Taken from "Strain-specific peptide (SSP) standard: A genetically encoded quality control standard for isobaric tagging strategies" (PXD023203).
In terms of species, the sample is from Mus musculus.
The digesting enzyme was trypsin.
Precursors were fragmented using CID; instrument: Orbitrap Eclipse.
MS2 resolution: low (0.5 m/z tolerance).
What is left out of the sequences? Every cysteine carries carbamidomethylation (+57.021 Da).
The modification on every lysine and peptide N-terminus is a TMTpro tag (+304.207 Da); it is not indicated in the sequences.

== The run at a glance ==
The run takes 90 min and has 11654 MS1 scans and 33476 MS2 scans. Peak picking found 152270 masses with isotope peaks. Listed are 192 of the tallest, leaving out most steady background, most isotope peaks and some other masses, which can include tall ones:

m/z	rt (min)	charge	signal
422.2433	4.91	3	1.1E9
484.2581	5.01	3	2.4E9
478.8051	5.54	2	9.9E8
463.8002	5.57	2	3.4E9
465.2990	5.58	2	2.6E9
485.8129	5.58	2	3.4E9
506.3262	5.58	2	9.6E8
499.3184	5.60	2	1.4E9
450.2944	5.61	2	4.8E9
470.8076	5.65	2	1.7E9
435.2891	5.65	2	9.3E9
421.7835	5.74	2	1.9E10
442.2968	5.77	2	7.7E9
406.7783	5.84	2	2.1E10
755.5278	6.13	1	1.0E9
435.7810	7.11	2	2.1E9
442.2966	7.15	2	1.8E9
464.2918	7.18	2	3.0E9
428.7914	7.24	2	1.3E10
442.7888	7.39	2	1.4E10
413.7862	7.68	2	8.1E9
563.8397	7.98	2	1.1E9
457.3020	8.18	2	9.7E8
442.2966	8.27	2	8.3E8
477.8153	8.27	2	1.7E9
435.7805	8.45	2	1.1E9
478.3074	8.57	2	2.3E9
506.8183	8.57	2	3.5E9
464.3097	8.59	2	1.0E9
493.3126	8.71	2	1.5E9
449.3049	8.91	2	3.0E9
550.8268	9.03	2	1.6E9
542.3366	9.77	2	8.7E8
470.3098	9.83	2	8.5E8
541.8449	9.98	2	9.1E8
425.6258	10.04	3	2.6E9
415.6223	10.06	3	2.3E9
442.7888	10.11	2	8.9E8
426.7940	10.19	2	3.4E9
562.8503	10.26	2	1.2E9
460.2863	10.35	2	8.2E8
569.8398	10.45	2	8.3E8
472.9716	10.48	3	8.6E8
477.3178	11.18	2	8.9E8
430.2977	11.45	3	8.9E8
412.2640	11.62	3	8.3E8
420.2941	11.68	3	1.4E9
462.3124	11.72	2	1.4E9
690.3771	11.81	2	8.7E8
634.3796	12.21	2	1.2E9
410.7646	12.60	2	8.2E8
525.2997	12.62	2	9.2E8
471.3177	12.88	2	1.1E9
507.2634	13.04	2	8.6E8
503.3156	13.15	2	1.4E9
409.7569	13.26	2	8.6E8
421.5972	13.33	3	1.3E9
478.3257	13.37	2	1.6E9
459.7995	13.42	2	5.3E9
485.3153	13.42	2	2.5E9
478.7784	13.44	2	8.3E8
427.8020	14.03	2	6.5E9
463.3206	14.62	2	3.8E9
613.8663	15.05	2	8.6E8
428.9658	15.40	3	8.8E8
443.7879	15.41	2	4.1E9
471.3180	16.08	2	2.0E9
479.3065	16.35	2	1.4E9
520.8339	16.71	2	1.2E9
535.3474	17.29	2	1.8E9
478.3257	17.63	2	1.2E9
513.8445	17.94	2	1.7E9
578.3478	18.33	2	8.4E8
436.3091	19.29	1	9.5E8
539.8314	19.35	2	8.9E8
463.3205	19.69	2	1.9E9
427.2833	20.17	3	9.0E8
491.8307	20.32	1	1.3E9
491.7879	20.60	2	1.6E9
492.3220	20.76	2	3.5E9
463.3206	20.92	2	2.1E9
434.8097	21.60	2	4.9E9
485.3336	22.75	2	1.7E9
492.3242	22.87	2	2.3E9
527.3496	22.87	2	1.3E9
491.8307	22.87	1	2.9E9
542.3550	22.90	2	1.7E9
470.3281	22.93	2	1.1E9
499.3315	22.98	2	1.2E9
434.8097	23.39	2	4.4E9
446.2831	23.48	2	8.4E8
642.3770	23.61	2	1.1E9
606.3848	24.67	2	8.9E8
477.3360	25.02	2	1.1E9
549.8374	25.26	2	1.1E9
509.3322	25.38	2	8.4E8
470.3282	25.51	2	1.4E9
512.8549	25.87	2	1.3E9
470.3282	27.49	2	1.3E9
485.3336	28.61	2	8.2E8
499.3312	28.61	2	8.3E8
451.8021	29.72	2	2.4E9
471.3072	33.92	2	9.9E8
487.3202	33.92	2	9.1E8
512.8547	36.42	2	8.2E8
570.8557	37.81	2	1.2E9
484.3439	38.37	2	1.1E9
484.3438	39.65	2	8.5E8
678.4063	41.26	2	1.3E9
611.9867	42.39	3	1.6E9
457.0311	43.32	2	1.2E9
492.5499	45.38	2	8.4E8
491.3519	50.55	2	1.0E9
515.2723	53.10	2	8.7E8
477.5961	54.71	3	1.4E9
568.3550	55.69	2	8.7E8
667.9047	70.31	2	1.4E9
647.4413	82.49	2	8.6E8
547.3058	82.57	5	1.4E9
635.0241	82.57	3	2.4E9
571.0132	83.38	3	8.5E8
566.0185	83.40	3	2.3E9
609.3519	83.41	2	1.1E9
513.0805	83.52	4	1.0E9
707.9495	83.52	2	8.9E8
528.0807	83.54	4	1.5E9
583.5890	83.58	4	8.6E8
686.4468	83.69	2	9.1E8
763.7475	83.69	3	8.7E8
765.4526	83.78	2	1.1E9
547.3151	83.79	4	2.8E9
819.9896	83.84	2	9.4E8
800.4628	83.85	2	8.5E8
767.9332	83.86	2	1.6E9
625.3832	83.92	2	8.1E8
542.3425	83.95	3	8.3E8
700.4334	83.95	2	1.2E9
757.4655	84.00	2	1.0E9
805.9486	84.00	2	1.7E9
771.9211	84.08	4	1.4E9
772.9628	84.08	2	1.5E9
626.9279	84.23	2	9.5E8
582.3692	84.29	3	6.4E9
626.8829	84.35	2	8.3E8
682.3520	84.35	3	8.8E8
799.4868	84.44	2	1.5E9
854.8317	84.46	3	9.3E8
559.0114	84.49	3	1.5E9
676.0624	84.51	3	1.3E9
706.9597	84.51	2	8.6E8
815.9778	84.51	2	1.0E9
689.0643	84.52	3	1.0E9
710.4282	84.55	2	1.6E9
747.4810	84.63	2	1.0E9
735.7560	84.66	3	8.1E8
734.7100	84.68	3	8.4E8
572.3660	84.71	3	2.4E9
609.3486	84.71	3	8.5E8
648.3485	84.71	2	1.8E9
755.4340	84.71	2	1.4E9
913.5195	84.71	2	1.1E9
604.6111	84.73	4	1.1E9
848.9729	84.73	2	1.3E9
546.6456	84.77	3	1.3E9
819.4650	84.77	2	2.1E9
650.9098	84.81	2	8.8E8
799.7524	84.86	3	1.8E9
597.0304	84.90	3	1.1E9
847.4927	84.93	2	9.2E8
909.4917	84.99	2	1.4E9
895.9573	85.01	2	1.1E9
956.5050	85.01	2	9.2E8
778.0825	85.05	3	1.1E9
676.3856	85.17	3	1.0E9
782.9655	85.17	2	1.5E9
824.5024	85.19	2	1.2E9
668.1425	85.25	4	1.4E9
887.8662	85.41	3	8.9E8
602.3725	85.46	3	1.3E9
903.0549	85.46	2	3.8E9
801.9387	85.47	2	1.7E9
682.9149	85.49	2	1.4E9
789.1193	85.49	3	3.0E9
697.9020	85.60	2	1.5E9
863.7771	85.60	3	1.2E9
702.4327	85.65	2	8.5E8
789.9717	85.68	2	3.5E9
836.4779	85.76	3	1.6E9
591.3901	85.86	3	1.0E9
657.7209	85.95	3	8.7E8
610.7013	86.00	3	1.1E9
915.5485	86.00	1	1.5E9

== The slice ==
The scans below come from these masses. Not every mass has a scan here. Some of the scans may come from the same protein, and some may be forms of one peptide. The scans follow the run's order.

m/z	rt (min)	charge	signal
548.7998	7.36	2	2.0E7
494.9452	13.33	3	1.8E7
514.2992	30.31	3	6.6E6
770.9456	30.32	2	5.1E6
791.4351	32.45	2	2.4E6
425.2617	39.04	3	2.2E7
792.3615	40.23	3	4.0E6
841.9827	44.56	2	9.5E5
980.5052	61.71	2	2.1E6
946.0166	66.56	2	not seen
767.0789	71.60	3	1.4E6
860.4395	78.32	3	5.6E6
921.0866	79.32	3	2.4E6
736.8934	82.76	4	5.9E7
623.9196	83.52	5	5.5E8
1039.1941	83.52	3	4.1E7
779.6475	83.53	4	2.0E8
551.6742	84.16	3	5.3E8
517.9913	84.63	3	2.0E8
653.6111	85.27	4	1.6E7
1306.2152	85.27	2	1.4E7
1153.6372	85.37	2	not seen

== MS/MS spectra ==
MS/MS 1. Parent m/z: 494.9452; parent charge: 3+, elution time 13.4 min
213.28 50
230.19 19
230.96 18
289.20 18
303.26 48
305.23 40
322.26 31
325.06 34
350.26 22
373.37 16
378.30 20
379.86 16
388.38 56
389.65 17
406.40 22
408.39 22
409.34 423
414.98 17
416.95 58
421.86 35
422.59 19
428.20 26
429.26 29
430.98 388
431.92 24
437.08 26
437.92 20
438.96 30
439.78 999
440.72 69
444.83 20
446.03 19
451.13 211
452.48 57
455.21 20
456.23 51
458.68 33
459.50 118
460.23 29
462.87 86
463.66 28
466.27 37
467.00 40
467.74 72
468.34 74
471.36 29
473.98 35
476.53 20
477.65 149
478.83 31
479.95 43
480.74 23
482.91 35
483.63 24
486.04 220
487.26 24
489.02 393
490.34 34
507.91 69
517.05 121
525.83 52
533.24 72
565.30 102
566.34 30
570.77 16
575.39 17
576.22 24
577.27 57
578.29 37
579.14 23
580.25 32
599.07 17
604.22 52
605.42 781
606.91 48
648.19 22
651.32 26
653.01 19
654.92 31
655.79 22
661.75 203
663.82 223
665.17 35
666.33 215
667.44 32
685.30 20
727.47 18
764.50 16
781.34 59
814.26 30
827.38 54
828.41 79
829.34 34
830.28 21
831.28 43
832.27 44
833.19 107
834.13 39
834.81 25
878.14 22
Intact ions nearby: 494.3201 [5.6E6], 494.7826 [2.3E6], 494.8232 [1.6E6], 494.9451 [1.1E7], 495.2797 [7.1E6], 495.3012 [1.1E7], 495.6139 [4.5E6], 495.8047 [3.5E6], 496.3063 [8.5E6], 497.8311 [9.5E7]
Interpreted peaks: 451.13 y1+ +K, 565.30 y2+ +N, 666.33 y3+ +T, 781.34 y4+ +D, 439.78 y5++ +P, 468.34 b1+ +Y, 605.42 b2+ +H, 409.34 b4++ +PD, 459.50 b5++ +T, 517.05 b6++ +N, 489.02 prec-H2O+++, 566.34 y2+ isotope, 667.44 y3+ isotope
Top candidate: YHPDTNK
Conf.: 0.85
Lower-ranked matches: something else 0.15
Protein: DnaJ homolog subfamily A member 3, mitochondrial (Dnaja3, Q99M87)

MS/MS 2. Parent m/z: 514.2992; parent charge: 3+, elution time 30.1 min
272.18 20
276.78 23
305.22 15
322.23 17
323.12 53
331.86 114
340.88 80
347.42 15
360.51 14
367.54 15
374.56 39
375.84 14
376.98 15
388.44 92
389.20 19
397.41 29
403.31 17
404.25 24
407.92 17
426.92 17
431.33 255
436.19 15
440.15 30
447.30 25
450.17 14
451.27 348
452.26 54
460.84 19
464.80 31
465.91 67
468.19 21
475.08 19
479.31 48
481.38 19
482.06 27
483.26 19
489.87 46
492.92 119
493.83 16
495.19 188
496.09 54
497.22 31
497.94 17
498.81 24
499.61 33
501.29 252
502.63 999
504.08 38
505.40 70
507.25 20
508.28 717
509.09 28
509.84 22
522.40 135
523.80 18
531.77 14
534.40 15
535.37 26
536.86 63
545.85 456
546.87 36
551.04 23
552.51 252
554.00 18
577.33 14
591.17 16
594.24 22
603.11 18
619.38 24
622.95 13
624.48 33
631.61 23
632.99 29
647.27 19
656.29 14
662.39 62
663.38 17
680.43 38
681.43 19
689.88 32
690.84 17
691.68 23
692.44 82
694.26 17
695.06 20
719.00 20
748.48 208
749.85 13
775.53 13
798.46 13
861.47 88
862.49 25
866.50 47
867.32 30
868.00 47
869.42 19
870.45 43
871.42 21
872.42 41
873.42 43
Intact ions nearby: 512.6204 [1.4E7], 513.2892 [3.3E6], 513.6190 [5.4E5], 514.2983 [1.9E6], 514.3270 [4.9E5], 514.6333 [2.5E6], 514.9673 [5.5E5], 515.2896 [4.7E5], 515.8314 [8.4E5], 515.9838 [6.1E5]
Interpreted peaks: 451.27 y1+ +K, 552.51 y2+ +T, 680.43 y3+ +Q, 619.38 b3+ +NAE, 748.48 b4+ +E, 861.47 b5+ +L, 431.33 b5++, 495.19 b6++ +Q, 545.85 b7++ +T, 388.44 y4-H2O++, 508.28 prec-H2O+++, 452.26 y1+ isotope, 681.43 y3+ isotope, 862.49 b5+ isotope
Top candidate: NAEELQTK
Conf.: 0.99
Protein: Apolipoprotein A-IV (Apoa4, P06728)

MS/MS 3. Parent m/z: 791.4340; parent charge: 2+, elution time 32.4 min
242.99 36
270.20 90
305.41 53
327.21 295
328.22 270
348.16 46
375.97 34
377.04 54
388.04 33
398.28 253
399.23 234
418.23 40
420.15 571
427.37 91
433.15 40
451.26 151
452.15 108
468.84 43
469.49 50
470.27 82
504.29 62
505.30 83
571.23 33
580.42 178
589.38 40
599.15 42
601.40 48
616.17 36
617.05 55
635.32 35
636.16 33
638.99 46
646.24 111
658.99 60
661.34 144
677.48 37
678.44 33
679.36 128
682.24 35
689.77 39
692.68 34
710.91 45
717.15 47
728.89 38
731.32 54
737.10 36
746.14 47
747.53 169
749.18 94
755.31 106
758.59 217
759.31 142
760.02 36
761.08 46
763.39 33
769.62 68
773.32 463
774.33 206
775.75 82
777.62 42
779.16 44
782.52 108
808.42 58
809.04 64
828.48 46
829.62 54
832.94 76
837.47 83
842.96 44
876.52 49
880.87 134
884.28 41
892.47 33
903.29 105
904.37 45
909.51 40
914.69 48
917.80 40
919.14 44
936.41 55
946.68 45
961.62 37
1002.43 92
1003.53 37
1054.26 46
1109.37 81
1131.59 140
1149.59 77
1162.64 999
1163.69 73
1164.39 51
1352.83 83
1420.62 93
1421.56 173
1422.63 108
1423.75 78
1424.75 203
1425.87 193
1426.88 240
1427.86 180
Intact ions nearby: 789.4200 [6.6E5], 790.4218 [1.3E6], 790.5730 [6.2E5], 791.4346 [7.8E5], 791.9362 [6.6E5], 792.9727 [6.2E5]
Interpreted peaks: 451.26 y1+ +K, 580.42 y2+ +E, 679.36 y3+ +V, 808.42 y4+ +E, 936.41 y5+ +Q, 468.84 y5++, 1162.64 y7+ +PE, 420.15 b1+ +D, 646.24 b3+ +PE, 903.29 b5+ +QE, 1002.43 b6+ +V, 1131.59 b7+ +E, 433.15 y1-H2O+, 661.34 y3-H2O+, 782.52 prec-H2O++, 904.37 b5+ isotope, 1003.53 b6+ isotope, 1163.69 y7+ isotope
Top candidate: DPEQEVEK
Conf.: 0.99
Protein: Serrate RNA effector molecule homolog (Srrt, Q99MR6)

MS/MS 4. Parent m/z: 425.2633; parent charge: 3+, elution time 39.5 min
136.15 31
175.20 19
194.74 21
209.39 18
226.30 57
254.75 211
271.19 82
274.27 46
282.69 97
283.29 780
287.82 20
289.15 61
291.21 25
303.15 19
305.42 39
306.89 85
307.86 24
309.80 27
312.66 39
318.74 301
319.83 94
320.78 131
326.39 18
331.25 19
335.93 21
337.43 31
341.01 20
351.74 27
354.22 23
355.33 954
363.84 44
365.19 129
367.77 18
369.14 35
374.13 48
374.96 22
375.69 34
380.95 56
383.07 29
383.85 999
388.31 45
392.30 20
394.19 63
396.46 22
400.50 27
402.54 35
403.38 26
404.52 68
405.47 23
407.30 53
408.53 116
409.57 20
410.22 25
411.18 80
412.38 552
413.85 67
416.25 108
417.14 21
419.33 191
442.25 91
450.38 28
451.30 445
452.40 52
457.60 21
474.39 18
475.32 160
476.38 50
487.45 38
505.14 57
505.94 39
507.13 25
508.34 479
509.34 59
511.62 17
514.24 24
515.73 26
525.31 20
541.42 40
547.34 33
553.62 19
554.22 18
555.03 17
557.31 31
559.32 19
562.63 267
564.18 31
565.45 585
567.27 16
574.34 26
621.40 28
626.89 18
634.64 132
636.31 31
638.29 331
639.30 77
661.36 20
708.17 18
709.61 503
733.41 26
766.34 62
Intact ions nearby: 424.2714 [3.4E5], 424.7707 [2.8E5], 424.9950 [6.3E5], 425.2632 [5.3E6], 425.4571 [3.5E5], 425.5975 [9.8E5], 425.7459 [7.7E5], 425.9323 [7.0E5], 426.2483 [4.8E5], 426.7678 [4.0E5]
Interpreted peaks: 451.30 y1+ +K, 508.34 y2+ +G, 254.75 y2++, 565.45 y3+ +G, 283.29 y3++, 636.31 y4+ +A, 318.74 y4++, 475.32 b2+ +IG, 638.29 b3+ +Y, 709.61 b4+ +A, 355.33 b4++, 383.85 b5++ +G, 412.38 b6++ +G, 419.33 prec-H2O+++, 136.15 imm. Y, 452.40 y1+ isotope, 476.38 b2+ isotope, 509.34 y2+ isotope, 639.30 b3+ isotope
Top candidate: IGYAGGK
Conf.: 0.95
Protein: Long-chain fatty acid transport protein 2 (Slc27a2, O35488)

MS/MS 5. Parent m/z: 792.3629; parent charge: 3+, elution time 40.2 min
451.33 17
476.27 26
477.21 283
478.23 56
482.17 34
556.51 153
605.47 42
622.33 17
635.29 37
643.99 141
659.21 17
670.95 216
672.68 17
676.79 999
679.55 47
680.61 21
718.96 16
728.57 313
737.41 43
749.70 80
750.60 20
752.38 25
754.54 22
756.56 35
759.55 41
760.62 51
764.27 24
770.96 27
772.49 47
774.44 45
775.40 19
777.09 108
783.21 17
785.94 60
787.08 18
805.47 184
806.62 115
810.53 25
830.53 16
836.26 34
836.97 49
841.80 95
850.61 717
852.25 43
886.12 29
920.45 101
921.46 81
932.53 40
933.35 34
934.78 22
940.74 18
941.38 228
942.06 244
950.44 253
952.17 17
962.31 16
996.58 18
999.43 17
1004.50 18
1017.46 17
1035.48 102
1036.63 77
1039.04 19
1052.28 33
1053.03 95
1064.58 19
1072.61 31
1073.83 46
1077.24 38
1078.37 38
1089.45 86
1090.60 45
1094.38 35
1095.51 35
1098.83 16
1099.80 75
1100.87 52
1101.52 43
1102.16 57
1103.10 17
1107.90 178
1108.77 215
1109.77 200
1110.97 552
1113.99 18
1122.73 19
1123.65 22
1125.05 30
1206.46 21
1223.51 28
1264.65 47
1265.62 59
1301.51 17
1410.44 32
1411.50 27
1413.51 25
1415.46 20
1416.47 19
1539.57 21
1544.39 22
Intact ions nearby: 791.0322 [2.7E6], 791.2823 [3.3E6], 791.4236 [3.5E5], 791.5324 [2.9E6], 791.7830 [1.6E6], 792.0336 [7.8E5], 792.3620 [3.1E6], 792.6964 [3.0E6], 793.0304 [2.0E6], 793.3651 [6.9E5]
Interpreted peaks: 805.47 y7+, 920.45 y8+ +D, 1035.48 y9+ +D, 643.99 y11++ +ND[+21.9819], 477.21 b2+ +GD, 1089.45 b9+, 670.95 b11++ +ND[+21.9819], 728.57 b12++ +D, 850.61 b14++ +DE, 841.80 b14-H2O++ or b14-NH3++, 941.38 y18-NH3++ or y18-H2O++, 478.23 b2+ isotope, 806.62 y7+ isotope, 1036.63 y9+ isotope, 1090.60 b9+ isotope
Top candidate: GDQPGASGDNDDDEPPPLPR, carrying a sodium ion in place of a proton (+21.982 Da) at an undetermined site
Conf.: 0.90
Protein: Membrane-associated progesterone receptor component 1 (Pgrmc1, O55022)

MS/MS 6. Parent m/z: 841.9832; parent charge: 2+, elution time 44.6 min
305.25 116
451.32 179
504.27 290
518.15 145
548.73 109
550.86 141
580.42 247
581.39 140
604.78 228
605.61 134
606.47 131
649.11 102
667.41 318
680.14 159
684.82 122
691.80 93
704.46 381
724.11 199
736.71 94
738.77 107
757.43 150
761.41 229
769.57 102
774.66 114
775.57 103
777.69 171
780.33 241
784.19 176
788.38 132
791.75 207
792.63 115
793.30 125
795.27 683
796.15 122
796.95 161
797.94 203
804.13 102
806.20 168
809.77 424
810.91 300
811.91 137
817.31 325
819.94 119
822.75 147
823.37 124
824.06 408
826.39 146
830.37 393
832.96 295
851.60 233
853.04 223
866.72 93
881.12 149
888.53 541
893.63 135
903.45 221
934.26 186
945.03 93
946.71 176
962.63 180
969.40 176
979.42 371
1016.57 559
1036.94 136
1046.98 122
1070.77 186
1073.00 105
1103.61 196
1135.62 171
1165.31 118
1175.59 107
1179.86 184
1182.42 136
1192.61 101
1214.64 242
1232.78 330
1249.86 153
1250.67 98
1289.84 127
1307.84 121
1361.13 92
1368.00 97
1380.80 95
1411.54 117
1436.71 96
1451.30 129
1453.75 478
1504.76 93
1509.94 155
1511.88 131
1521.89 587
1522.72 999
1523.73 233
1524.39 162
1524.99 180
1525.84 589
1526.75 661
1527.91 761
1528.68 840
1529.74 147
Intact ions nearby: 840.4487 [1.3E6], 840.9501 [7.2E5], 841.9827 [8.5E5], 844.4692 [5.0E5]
Interpreted peaks: 451.32 y1+ +K, 580.42 y2+ +E, 667.41 y3+ +S, 780.33 y4+ +L, 851.60 y5+ +A, 979.42 y6+ +Q, 1307.84 y9+ +QAE, 504.27 b2+ +AQ, 704.46 b4+ +AE, 903.45 b6+ +QA, 1016.57 b7+ +L, 1103.61 b8+ +S, 1232.78 b9+ +E, 1214.64 b9-H2O+, 832.96 prec-H2O++
Top candidate: AQAEQALSEK
Conf.: 0.99
Protein: Melanoma inhibitory activity protein 2 (Mia2, Q91ZV0)

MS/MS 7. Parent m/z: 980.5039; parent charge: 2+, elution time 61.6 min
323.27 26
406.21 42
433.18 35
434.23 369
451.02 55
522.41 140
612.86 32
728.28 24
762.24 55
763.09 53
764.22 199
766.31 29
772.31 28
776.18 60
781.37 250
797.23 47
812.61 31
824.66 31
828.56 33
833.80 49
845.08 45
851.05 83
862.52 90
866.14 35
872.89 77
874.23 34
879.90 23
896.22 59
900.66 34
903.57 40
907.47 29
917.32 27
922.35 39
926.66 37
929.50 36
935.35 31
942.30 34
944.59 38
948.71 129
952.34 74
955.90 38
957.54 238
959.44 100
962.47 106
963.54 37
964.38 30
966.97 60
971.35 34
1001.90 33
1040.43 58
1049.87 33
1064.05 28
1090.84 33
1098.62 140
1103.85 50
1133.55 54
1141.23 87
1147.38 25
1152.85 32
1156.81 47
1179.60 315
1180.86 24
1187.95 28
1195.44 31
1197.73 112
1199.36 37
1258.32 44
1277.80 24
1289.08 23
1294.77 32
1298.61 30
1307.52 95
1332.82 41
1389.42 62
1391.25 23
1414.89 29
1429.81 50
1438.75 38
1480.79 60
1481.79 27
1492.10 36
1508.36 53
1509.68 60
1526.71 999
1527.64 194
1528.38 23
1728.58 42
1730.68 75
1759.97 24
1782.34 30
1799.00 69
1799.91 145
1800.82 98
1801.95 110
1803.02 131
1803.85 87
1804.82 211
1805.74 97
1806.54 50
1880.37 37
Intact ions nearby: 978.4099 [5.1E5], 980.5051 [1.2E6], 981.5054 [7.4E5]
Interpreted peaks: 522.41 y2+ +AK, 781.37 y4+ +QM, 1098.62 y7+ +S[+27.9949]SD, 1197.73 y8+ +V, 1298.61 y9+ +T, 1429.81 y10+ +M, 1526.71 y11+ +P, 764.22 y11++, 434.23 b1+ +E, 862.52 b5+, 1179.60 b8+ +S[+27.9949]SD, 1307.52 b9+ +Q, 1438.75 b10+ +M, 959.44 b6-H2O+, 406.21 a1+, 1527.64 y11+ isotope
Top candidate: EPMTVS[+27.9949]SDQMAK
Conf.: 0.80
Lower-ranked matches: EPMTVSS[+27.9949]DQMAK 0.10
Protein: Carbonic anhydrase 3 (Ca3, P16015)

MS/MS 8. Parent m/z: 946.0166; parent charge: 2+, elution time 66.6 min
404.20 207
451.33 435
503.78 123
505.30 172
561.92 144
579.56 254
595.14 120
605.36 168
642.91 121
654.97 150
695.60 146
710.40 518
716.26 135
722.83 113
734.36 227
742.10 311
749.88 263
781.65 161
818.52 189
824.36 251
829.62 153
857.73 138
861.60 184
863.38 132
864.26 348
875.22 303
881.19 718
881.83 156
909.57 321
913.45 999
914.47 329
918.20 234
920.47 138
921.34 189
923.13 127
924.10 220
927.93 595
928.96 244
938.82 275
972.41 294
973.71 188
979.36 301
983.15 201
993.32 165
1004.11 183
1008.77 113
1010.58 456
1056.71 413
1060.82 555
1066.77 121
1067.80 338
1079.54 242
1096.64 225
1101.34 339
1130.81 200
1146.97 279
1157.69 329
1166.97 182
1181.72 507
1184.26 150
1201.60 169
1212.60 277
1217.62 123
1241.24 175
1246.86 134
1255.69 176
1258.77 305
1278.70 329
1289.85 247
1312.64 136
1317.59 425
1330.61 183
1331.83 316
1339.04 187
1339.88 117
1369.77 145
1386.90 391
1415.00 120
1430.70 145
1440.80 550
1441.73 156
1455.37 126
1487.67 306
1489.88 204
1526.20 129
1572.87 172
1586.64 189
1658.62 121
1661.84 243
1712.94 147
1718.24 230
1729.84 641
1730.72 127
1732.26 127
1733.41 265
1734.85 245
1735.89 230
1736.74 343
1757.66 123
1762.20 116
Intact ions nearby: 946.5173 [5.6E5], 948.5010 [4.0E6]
Interpreted peaks: 451.33 y1+ +K, 579.56 y2+ +Q, 710.40 y3+ +M, 824.36 y4+ +N, 1010.58 y6+ +GE, 1157.69 y7+ +F, 1258.77 y8+ +T, 1386.90 y9+ +Q, 1487.67 y10+ +T, 404.20 b1+ +V, 505.30 b2+ +T, 734.36 b4+ +QT, 1067.80 b7+ +FGE, 1181.72 b8+ +N, 1312.64 b9+ +M, 1440.80 b10+ +Q, 1369.77 y9-NH3+, 605.36 a3+, 1441.73 b10+ isotope
Top candidate: VTQTFGENMQK
Conf.: 0.99
Protein: Apolipoprotein A-IV (Apoa4, P06728)

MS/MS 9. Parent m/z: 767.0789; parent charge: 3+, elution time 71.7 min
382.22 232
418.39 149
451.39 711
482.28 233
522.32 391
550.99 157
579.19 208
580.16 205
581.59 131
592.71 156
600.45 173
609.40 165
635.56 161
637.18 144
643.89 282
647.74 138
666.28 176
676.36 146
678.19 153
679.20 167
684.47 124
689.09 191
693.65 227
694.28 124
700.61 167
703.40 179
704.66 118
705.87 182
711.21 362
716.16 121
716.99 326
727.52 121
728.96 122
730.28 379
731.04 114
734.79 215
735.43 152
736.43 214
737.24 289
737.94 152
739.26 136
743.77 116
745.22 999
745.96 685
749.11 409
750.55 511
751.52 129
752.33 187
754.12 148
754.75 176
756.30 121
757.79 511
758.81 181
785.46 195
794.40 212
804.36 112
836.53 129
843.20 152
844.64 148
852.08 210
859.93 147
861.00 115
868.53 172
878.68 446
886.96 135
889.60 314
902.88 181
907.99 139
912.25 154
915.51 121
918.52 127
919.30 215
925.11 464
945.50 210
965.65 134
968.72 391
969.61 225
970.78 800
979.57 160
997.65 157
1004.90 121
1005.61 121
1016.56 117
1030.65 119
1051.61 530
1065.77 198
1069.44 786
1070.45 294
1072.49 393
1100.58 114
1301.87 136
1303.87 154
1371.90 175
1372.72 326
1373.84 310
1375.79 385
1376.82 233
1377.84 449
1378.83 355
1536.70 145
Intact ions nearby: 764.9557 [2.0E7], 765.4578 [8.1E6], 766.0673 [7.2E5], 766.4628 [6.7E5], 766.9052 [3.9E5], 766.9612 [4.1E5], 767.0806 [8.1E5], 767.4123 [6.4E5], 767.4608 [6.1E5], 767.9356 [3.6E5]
Interpreted peaks: 451.39 y1+ +K, 522.32 y2+ +A, 609.40 y3+ +S, 666.28 y4+ +G, 878.68 y6+ +DP, 600.45 y9++ +ASY, 643.89 y10++ +S, 737.24 y11++ +W, 785.46 y12++ +P, 730.28 b4+, 1100.58 b7+ +PWS, 711.21 b10++ +ASY, 1536.70 b11+ +D, 889.60 b14++ +PGS, 925.11 b15++ +A
Top candidate: PSLQPWSASYDPGSAK
Conf.: 0.99
Protein: Carbonic anhydrase 3 (Ca3, P16015)

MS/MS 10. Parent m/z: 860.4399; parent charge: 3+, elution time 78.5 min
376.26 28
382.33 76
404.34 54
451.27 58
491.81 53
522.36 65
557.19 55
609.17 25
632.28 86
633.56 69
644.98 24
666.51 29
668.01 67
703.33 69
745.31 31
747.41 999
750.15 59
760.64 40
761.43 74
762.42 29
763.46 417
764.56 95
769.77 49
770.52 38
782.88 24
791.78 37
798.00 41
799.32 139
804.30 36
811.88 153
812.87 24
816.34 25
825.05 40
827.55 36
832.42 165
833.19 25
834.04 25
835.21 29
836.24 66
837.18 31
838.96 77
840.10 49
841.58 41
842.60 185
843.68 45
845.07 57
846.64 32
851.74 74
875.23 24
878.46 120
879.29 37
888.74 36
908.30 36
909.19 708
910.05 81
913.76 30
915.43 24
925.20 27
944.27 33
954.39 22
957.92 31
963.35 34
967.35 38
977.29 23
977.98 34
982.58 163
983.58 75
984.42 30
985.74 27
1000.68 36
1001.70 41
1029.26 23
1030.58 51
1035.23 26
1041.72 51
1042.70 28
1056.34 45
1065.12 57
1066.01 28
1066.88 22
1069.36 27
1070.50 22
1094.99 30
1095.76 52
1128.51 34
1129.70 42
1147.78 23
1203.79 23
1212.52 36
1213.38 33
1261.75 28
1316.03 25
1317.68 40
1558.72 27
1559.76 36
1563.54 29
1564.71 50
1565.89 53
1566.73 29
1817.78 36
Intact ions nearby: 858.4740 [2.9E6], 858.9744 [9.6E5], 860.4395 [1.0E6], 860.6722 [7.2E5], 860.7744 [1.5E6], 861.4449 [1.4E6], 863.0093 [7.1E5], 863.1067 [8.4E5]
Against scan 9, this peptide measures about 280.08 Da heavier. Shared peaks include scan 9's y1+, y2+, y4+ and y6+. Shifted by that mass, divided by the ion's charge: that scan's b15++ to 1065.12 (b17++ here).
Interpreted peaks: 451.27 y1+ +K, 522.36 y2+ +A, 666.51 y4+ +GS, 763.46 y5+ +P, 878.46 y6+ +D, 1128.51 y8+ +SY, 799.32 y12++, 982.58 b6+, 909.19 b13++, 1065.12 b17++, 842.60 b12-H2O++, 764.56 y5+ isotope, 879.29 y6+ isotope, 983.58 b6+ isotope
Top candidate: HDPSLQPWS[+27.9949]ASYDPGSAK
Conf.: 0.75
Lower-ranked matches: HDPSLQPWSAS[+27.9949]YDPGSAK 0.15; something else 0.10
Protein: Carbonic anhydrase 3 (Ca3, P16015)

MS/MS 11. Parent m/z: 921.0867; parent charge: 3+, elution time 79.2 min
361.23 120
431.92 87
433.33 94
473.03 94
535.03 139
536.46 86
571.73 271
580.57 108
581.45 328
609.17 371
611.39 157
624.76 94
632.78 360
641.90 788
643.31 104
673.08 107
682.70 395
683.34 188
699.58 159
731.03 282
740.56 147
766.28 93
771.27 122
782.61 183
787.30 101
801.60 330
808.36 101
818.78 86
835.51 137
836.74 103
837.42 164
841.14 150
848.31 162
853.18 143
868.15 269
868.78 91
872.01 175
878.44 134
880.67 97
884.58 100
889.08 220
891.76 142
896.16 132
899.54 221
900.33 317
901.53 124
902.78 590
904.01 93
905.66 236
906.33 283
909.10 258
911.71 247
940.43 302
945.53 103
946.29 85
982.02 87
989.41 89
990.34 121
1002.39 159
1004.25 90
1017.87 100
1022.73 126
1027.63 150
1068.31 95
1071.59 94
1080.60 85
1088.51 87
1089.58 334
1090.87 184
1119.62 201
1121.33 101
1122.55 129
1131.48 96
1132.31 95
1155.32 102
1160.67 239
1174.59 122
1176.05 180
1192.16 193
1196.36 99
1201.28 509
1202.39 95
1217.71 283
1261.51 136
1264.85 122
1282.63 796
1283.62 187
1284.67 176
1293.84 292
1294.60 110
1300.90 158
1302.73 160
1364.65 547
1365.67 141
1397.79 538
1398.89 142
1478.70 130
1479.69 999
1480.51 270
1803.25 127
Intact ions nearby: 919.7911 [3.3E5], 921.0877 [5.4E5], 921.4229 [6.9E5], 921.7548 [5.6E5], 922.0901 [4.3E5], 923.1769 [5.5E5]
Interpreted peaks: 361.23 y2+ +WR, 581.45 y4+ +GY, 766.28 y6+ +GQ, 940.43 y8+ +SS, 1027.63 y9+ +S, 1282.63 y12+ +PGT, 641.90 y12++, 1397.79 y13+ +D, 699.58 y13++, 801.60 y15++ +GF, 880.67 y17++ +SA, 909.10 y18++ +G, 433.33 b1+ +Q, 782.61 b4+ +YDA, 945.53 b5+ +Y, 1002.39 b6+ +G, 1089.58 b7+ +S, 1160.67 b8+ +A, 1217.71 b9+ +G, 1364.65 b10+ +F, 1479.69 b11+ +D, 740.56 b11++, 868.15 b14++ +PGT, 911.71 b15++ +S, 1119.62 b20++, 1201.28 b21++ +Y, 835.51 y7-H2O+, 1071.59 b7-H2O+, 902.78 b15-H2O++, 1283.62 y12+ isotope, 1365.67 b10+ isotope, 1398.89 y13+ isotope, 1480.51 b11+ isotope
Top candidate: QYDAYGSAGFDPGTSSSGQGYWR
Conf.: 0.99
Protein: DnaJ homolog subfamily A member 3, mitochondrial (Dnaja3, Q99M87)

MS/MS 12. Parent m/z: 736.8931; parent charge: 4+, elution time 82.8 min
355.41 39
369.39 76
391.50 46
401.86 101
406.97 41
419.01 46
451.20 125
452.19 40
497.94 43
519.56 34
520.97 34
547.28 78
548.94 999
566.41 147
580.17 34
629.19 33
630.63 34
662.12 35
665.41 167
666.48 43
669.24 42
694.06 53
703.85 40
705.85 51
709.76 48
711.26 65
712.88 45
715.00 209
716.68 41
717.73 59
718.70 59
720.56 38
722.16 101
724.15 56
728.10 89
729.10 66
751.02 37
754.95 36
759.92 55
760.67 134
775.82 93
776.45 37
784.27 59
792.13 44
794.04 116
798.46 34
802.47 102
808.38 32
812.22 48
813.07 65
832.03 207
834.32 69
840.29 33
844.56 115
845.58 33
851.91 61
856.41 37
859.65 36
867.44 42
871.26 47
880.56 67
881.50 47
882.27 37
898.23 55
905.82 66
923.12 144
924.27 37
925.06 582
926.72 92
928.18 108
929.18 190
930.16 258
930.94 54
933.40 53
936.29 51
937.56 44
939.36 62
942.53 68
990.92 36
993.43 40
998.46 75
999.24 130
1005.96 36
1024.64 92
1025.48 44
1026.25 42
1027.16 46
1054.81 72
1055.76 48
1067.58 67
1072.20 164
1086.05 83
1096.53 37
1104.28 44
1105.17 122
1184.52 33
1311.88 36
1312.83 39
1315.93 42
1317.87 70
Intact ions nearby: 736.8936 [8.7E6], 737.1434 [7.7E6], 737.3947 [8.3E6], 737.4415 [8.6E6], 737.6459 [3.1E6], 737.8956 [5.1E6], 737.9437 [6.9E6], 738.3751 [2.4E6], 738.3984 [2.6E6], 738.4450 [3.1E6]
Interpreted peaks: 451.20 y1+ +K, 566.41 y2+ +D, 665.41 y3+ +V, 802.47 y4+ +H, 401.86 y4++, 925.06 y13++, 548.94 b4++, 1072.20 b13++, 794.04 b15+++ +HV, 760.67 b8-H2O++ or b14+++, 452.19 y1+ isotope, 666.48 y3+ isotope
Top candidate: KPFDPENTEEAEFHVDK
Conf.: 0.99
Protein: Alpha-1-antitrypsin 1-2 (Serpina1b, P22599)

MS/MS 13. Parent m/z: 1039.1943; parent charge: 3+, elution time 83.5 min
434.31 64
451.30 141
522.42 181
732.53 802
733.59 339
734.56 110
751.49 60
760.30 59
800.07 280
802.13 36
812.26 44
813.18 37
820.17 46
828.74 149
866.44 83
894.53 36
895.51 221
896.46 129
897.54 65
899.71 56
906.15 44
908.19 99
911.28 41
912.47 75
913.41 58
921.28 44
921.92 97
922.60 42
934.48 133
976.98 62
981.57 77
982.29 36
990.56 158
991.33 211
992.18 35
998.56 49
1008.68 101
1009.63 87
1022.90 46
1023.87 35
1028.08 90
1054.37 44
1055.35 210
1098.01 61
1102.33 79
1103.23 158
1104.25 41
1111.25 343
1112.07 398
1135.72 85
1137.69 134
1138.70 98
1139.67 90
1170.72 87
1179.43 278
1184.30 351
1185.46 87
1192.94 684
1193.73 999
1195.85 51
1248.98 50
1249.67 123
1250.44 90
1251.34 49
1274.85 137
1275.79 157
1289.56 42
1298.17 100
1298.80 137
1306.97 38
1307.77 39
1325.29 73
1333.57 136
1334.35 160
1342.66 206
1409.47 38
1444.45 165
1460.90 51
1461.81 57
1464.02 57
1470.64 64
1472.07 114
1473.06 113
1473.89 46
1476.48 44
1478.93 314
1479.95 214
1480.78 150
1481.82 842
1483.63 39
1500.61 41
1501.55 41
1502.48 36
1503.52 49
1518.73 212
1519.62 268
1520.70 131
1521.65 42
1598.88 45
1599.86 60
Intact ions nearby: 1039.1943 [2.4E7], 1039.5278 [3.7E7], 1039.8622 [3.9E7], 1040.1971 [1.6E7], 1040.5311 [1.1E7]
Interpreted peaks: 451.30 y1+ +K, 522.42 y2+ +A, 732.53 y4+ +PI, 895.51 y5+ +Y, 1008.68 y6+ +L, 1137.69 y7+ +E, 1274.85 y8+ +H, 1460.90 y9+ +W, 934.48 y13++, 991.33 y14++ +N, 1103.23 y16++ +SH, 998.56 b6+, 1135.72 b7+ +H, 1249.67 b8+ +N, 1518.73 b11+ +GPD, 828.74 b12++ +H, 921.92 b13++ +W, 1111.25 b16++ +HEL, 1192.94 b17++ +Y, 733.59 y4+ isotope, 896.46 y5+ isotope, 1461.81 y9+ isotope
Top candidate: EWGYASHNGPDHWHELYPIAK
Conf.: 0.99
Protein: Carbonic anhydrase 3 (Ca3, P16015)

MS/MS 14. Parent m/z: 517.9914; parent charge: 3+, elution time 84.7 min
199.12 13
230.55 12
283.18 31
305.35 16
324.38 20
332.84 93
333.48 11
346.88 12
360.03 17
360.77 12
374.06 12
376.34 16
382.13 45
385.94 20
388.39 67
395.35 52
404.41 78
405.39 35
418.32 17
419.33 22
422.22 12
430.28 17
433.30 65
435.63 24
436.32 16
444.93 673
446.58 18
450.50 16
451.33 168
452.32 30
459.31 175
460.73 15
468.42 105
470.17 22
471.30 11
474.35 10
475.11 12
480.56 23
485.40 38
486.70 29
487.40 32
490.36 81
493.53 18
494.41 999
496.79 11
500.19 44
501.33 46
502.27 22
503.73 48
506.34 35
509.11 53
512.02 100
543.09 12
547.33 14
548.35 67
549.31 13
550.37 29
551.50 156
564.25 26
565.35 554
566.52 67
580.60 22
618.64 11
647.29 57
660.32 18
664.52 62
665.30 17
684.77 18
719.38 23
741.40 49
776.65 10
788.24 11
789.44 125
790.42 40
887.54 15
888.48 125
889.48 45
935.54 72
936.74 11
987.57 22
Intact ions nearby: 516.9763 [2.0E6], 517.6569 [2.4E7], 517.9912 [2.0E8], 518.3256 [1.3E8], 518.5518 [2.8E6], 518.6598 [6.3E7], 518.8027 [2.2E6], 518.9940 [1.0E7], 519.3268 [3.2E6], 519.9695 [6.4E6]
Interpreted peaks: 451.33 y1+ +K, 565.35 y2+ +N, 283.18 y2++, 664.52 y3+ +V, 332.84 y3++, 789.44 b4+, 395.35 b4++, 888.48 b5+ +V, 444.93 b5++, 987.57 b6+ +V, 494.41 b6++, 551.50 b7++ +N, 433.30 y1-H2O+, 548.35 y2-NH3+, 512.02 prec-H2O+++, 452.32 y1+ isotope, 549.31 y2-NH3+ isotope, 566.52 y2+ isotope, 790.42 b4+ isotope, 889.48 b5+ isotope
Top candidate: ELLEVVNK
Conf.: 0.99
Protein: S-adenosylmethionine synthase isoform type-1 (Mat1a, Q91X83)

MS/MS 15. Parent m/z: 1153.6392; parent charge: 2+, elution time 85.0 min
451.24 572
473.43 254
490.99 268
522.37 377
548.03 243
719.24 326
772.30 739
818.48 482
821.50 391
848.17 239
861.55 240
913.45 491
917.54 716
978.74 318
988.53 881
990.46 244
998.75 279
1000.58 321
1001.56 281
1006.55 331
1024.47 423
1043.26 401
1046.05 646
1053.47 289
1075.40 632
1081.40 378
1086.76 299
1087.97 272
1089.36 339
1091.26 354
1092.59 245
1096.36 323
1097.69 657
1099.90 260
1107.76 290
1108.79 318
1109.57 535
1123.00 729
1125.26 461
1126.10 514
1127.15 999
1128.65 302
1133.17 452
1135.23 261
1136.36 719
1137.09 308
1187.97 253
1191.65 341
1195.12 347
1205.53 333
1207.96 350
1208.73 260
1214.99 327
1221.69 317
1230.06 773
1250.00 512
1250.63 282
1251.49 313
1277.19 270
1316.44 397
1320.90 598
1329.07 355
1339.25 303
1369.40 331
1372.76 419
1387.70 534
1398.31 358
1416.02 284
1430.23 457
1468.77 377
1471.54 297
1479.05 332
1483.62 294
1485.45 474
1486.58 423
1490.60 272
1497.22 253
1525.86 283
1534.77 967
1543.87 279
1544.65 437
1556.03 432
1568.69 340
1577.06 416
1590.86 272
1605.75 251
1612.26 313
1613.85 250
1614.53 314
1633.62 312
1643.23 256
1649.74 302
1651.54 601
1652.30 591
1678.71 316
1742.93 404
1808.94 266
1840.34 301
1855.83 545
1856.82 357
Interpreted peaks: 451.24 y1+ +K, 772.30 y4+ +AHL, 1000.58 y6+ +LD, 1372.76 y10+, 1613.85 y12+ +QI, 1136.36 b7+, 1534.77 b11+, 1605.75 b12+ +A, 1742.93 b13+ +H, 1855.83 b14+ +L, 1856.82 b14+ isotope
Top candidate: ICDQISDAVLDAHLK
Conf.: 0.99
Protein: S-adenosylmethionine synthase isoform type-1 (Mat1a, Q91X83)

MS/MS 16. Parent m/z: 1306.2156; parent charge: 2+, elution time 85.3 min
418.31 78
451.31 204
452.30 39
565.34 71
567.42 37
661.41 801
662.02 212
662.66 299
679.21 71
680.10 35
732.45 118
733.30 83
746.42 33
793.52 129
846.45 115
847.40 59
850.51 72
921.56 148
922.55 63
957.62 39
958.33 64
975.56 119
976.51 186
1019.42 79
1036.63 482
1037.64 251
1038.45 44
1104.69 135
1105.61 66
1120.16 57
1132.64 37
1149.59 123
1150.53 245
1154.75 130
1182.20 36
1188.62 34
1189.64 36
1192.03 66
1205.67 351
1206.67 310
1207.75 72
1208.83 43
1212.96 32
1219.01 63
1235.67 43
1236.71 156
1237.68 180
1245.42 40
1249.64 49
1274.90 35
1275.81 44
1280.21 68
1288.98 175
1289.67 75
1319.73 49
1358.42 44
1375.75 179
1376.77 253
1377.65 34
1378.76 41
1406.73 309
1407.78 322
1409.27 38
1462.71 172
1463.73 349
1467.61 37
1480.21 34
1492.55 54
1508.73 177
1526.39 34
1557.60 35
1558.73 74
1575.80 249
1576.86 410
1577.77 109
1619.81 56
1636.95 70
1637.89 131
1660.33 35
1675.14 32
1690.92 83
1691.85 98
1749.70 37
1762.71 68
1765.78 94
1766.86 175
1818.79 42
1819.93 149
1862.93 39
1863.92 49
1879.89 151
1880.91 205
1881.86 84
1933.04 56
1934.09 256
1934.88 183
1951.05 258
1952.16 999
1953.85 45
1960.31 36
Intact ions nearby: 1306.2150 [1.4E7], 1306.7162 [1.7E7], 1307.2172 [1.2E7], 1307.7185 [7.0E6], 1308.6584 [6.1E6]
Interpreted peaks: 451.31 y1+ +K, 661.41 y3+ +PL, 732.45 y4+ +A, 846.45 y5+ +N, 975.56 y6+ +E, 1104.69 y7+ +E, 1205.67 y8+ +T, 1375.75 y10+ +GI, 1462.71 y11+ +S, 1575.80 y12+ +L, 1690.92 y13+ +D, 418.31 b1+ +I, 565.34 b2+ +F, 793.52 b4+ +NN, 850.51 b5+ +G, 921.56 b6+ +A, 1036.63 b7+ +D, 1149.59 b8+ +L, 1236.71 b9+ +S, 1406.73 b11+ +GI, 1636.95 b13+ +TE, 1765.78 b14+ +E, 1879.89 b15+ +N, 1951.05 b16+ +A, 957.62 y6-H2O+, 1188.62 y8-NH3+, 1019.42 b7-NH3+, 1132.64 b8-NH3+, 1619.81 b13-NH3+, 1862.93 b15-NH3+, 1378.76 a11+, 452.30 y1+ isotope, 847.40 y5+ isotope, 922.55 b6+ isotope, 1037.64 b7+ isotope, 1105.61 y7+ isotope, 1206.67 y8+ isotope, 1407.78 b11+ isotope, 1691.85 y13+ isotope, 1863.92 b15-NH3+ isotope, 1880.91 b15+ isotope
Top candidate: IFNNGADLSGITEENAPLK
Conf.: 0.99
Protein: Alpha-1-antitrypsin 1-2 (Serpina1b, P22599) (or a close relative)

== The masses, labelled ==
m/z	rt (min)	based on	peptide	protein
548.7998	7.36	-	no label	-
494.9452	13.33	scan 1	YHPDTNK	Dnaja3
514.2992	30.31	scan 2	NAEELQTK	Apoa4
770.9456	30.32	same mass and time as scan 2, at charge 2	NAEELQTK	Apoa4
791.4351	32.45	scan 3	DPEQEVEK	Srrt
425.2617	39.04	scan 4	IGYAGGK	Slc27a2
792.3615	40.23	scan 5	GDQPGASGDNDDDEPPPLPR, carrying a sodium ion in place of a proton (+21.982 Da) at an undetermined site	Pgrmc1
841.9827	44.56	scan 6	AQAEQALSEK	Mia2
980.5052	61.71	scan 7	EPMTVS[+27.9949]SDQMAK (site uncertain)	Ca3
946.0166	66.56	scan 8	VTQTFGENMQK	Apoa4
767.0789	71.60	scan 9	PSLQPWSASYDPGSAK	Ca3
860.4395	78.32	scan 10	HDPSLQPWS[+27.9949]ASYDPGSAK (site uncertain)	Ca3
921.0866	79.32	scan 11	QYDAYGSAGFDPGTSSSGQGYWR	Dnaja3
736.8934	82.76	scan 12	KPFDPENTEEAEFHVDK	Serpina1b
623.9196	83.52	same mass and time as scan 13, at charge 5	EWGYASHNGPDHWHELYPIAK	Ca3
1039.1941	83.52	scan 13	EWGYASHNGPDHWHELYPIAK	Ca3
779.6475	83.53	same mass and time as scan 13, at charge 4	EWGYASHNGPDHWHELYPIAK	Ca3
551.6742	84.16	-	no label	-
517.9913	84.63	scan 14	ELLEVVNK	Mat1a
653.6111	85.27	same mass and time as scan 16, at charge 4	IFNNGADLSGITEENAPLK	Serpina1b (or a close relative)
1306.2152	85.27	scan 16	IFNNGADLSGITEENAPLK	Serpina1b (or a close relative)
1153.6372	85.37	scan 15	ICDQISDAVLDAHLK	Mat1a

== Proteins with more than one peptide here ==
- Scans 1 and 11: 2 peptides of DnaJ homolog subfamily A member 3, mitochondrial (Dnaja3, Q99M87). These scans cover residues 120-126 and 153-175 of its 480 residues.
- Scans 2 and 8: 2 peptides of Apolipoprotein A-IV (Apoa4, P06728). These scans cover residues 120-130 and 248-255 of its 395 residues.
- Scans 7, 9, 10 and 13: 4 peptides of Carbonic anhydrase 3 (Ca3, P16015). These scans cover residues 4-24, 40-57 and 213-224 of its 260 residues.
- Scans 12 and 16: 2 peptides of Alpha-1-antitrypsin 1-2 (Serpina1b, P22599). These scans cover residues 214-230 and 329-347 of its 413 residues. 1 of the peptides could also come from a close relative.
- Scans 14 and 15: 2 peptides of S-adenosylmethionine synthase isoform type-1 (Mat1a, Q91X83). These scans cover residues 34-48 and 345-352 of its 396 residues.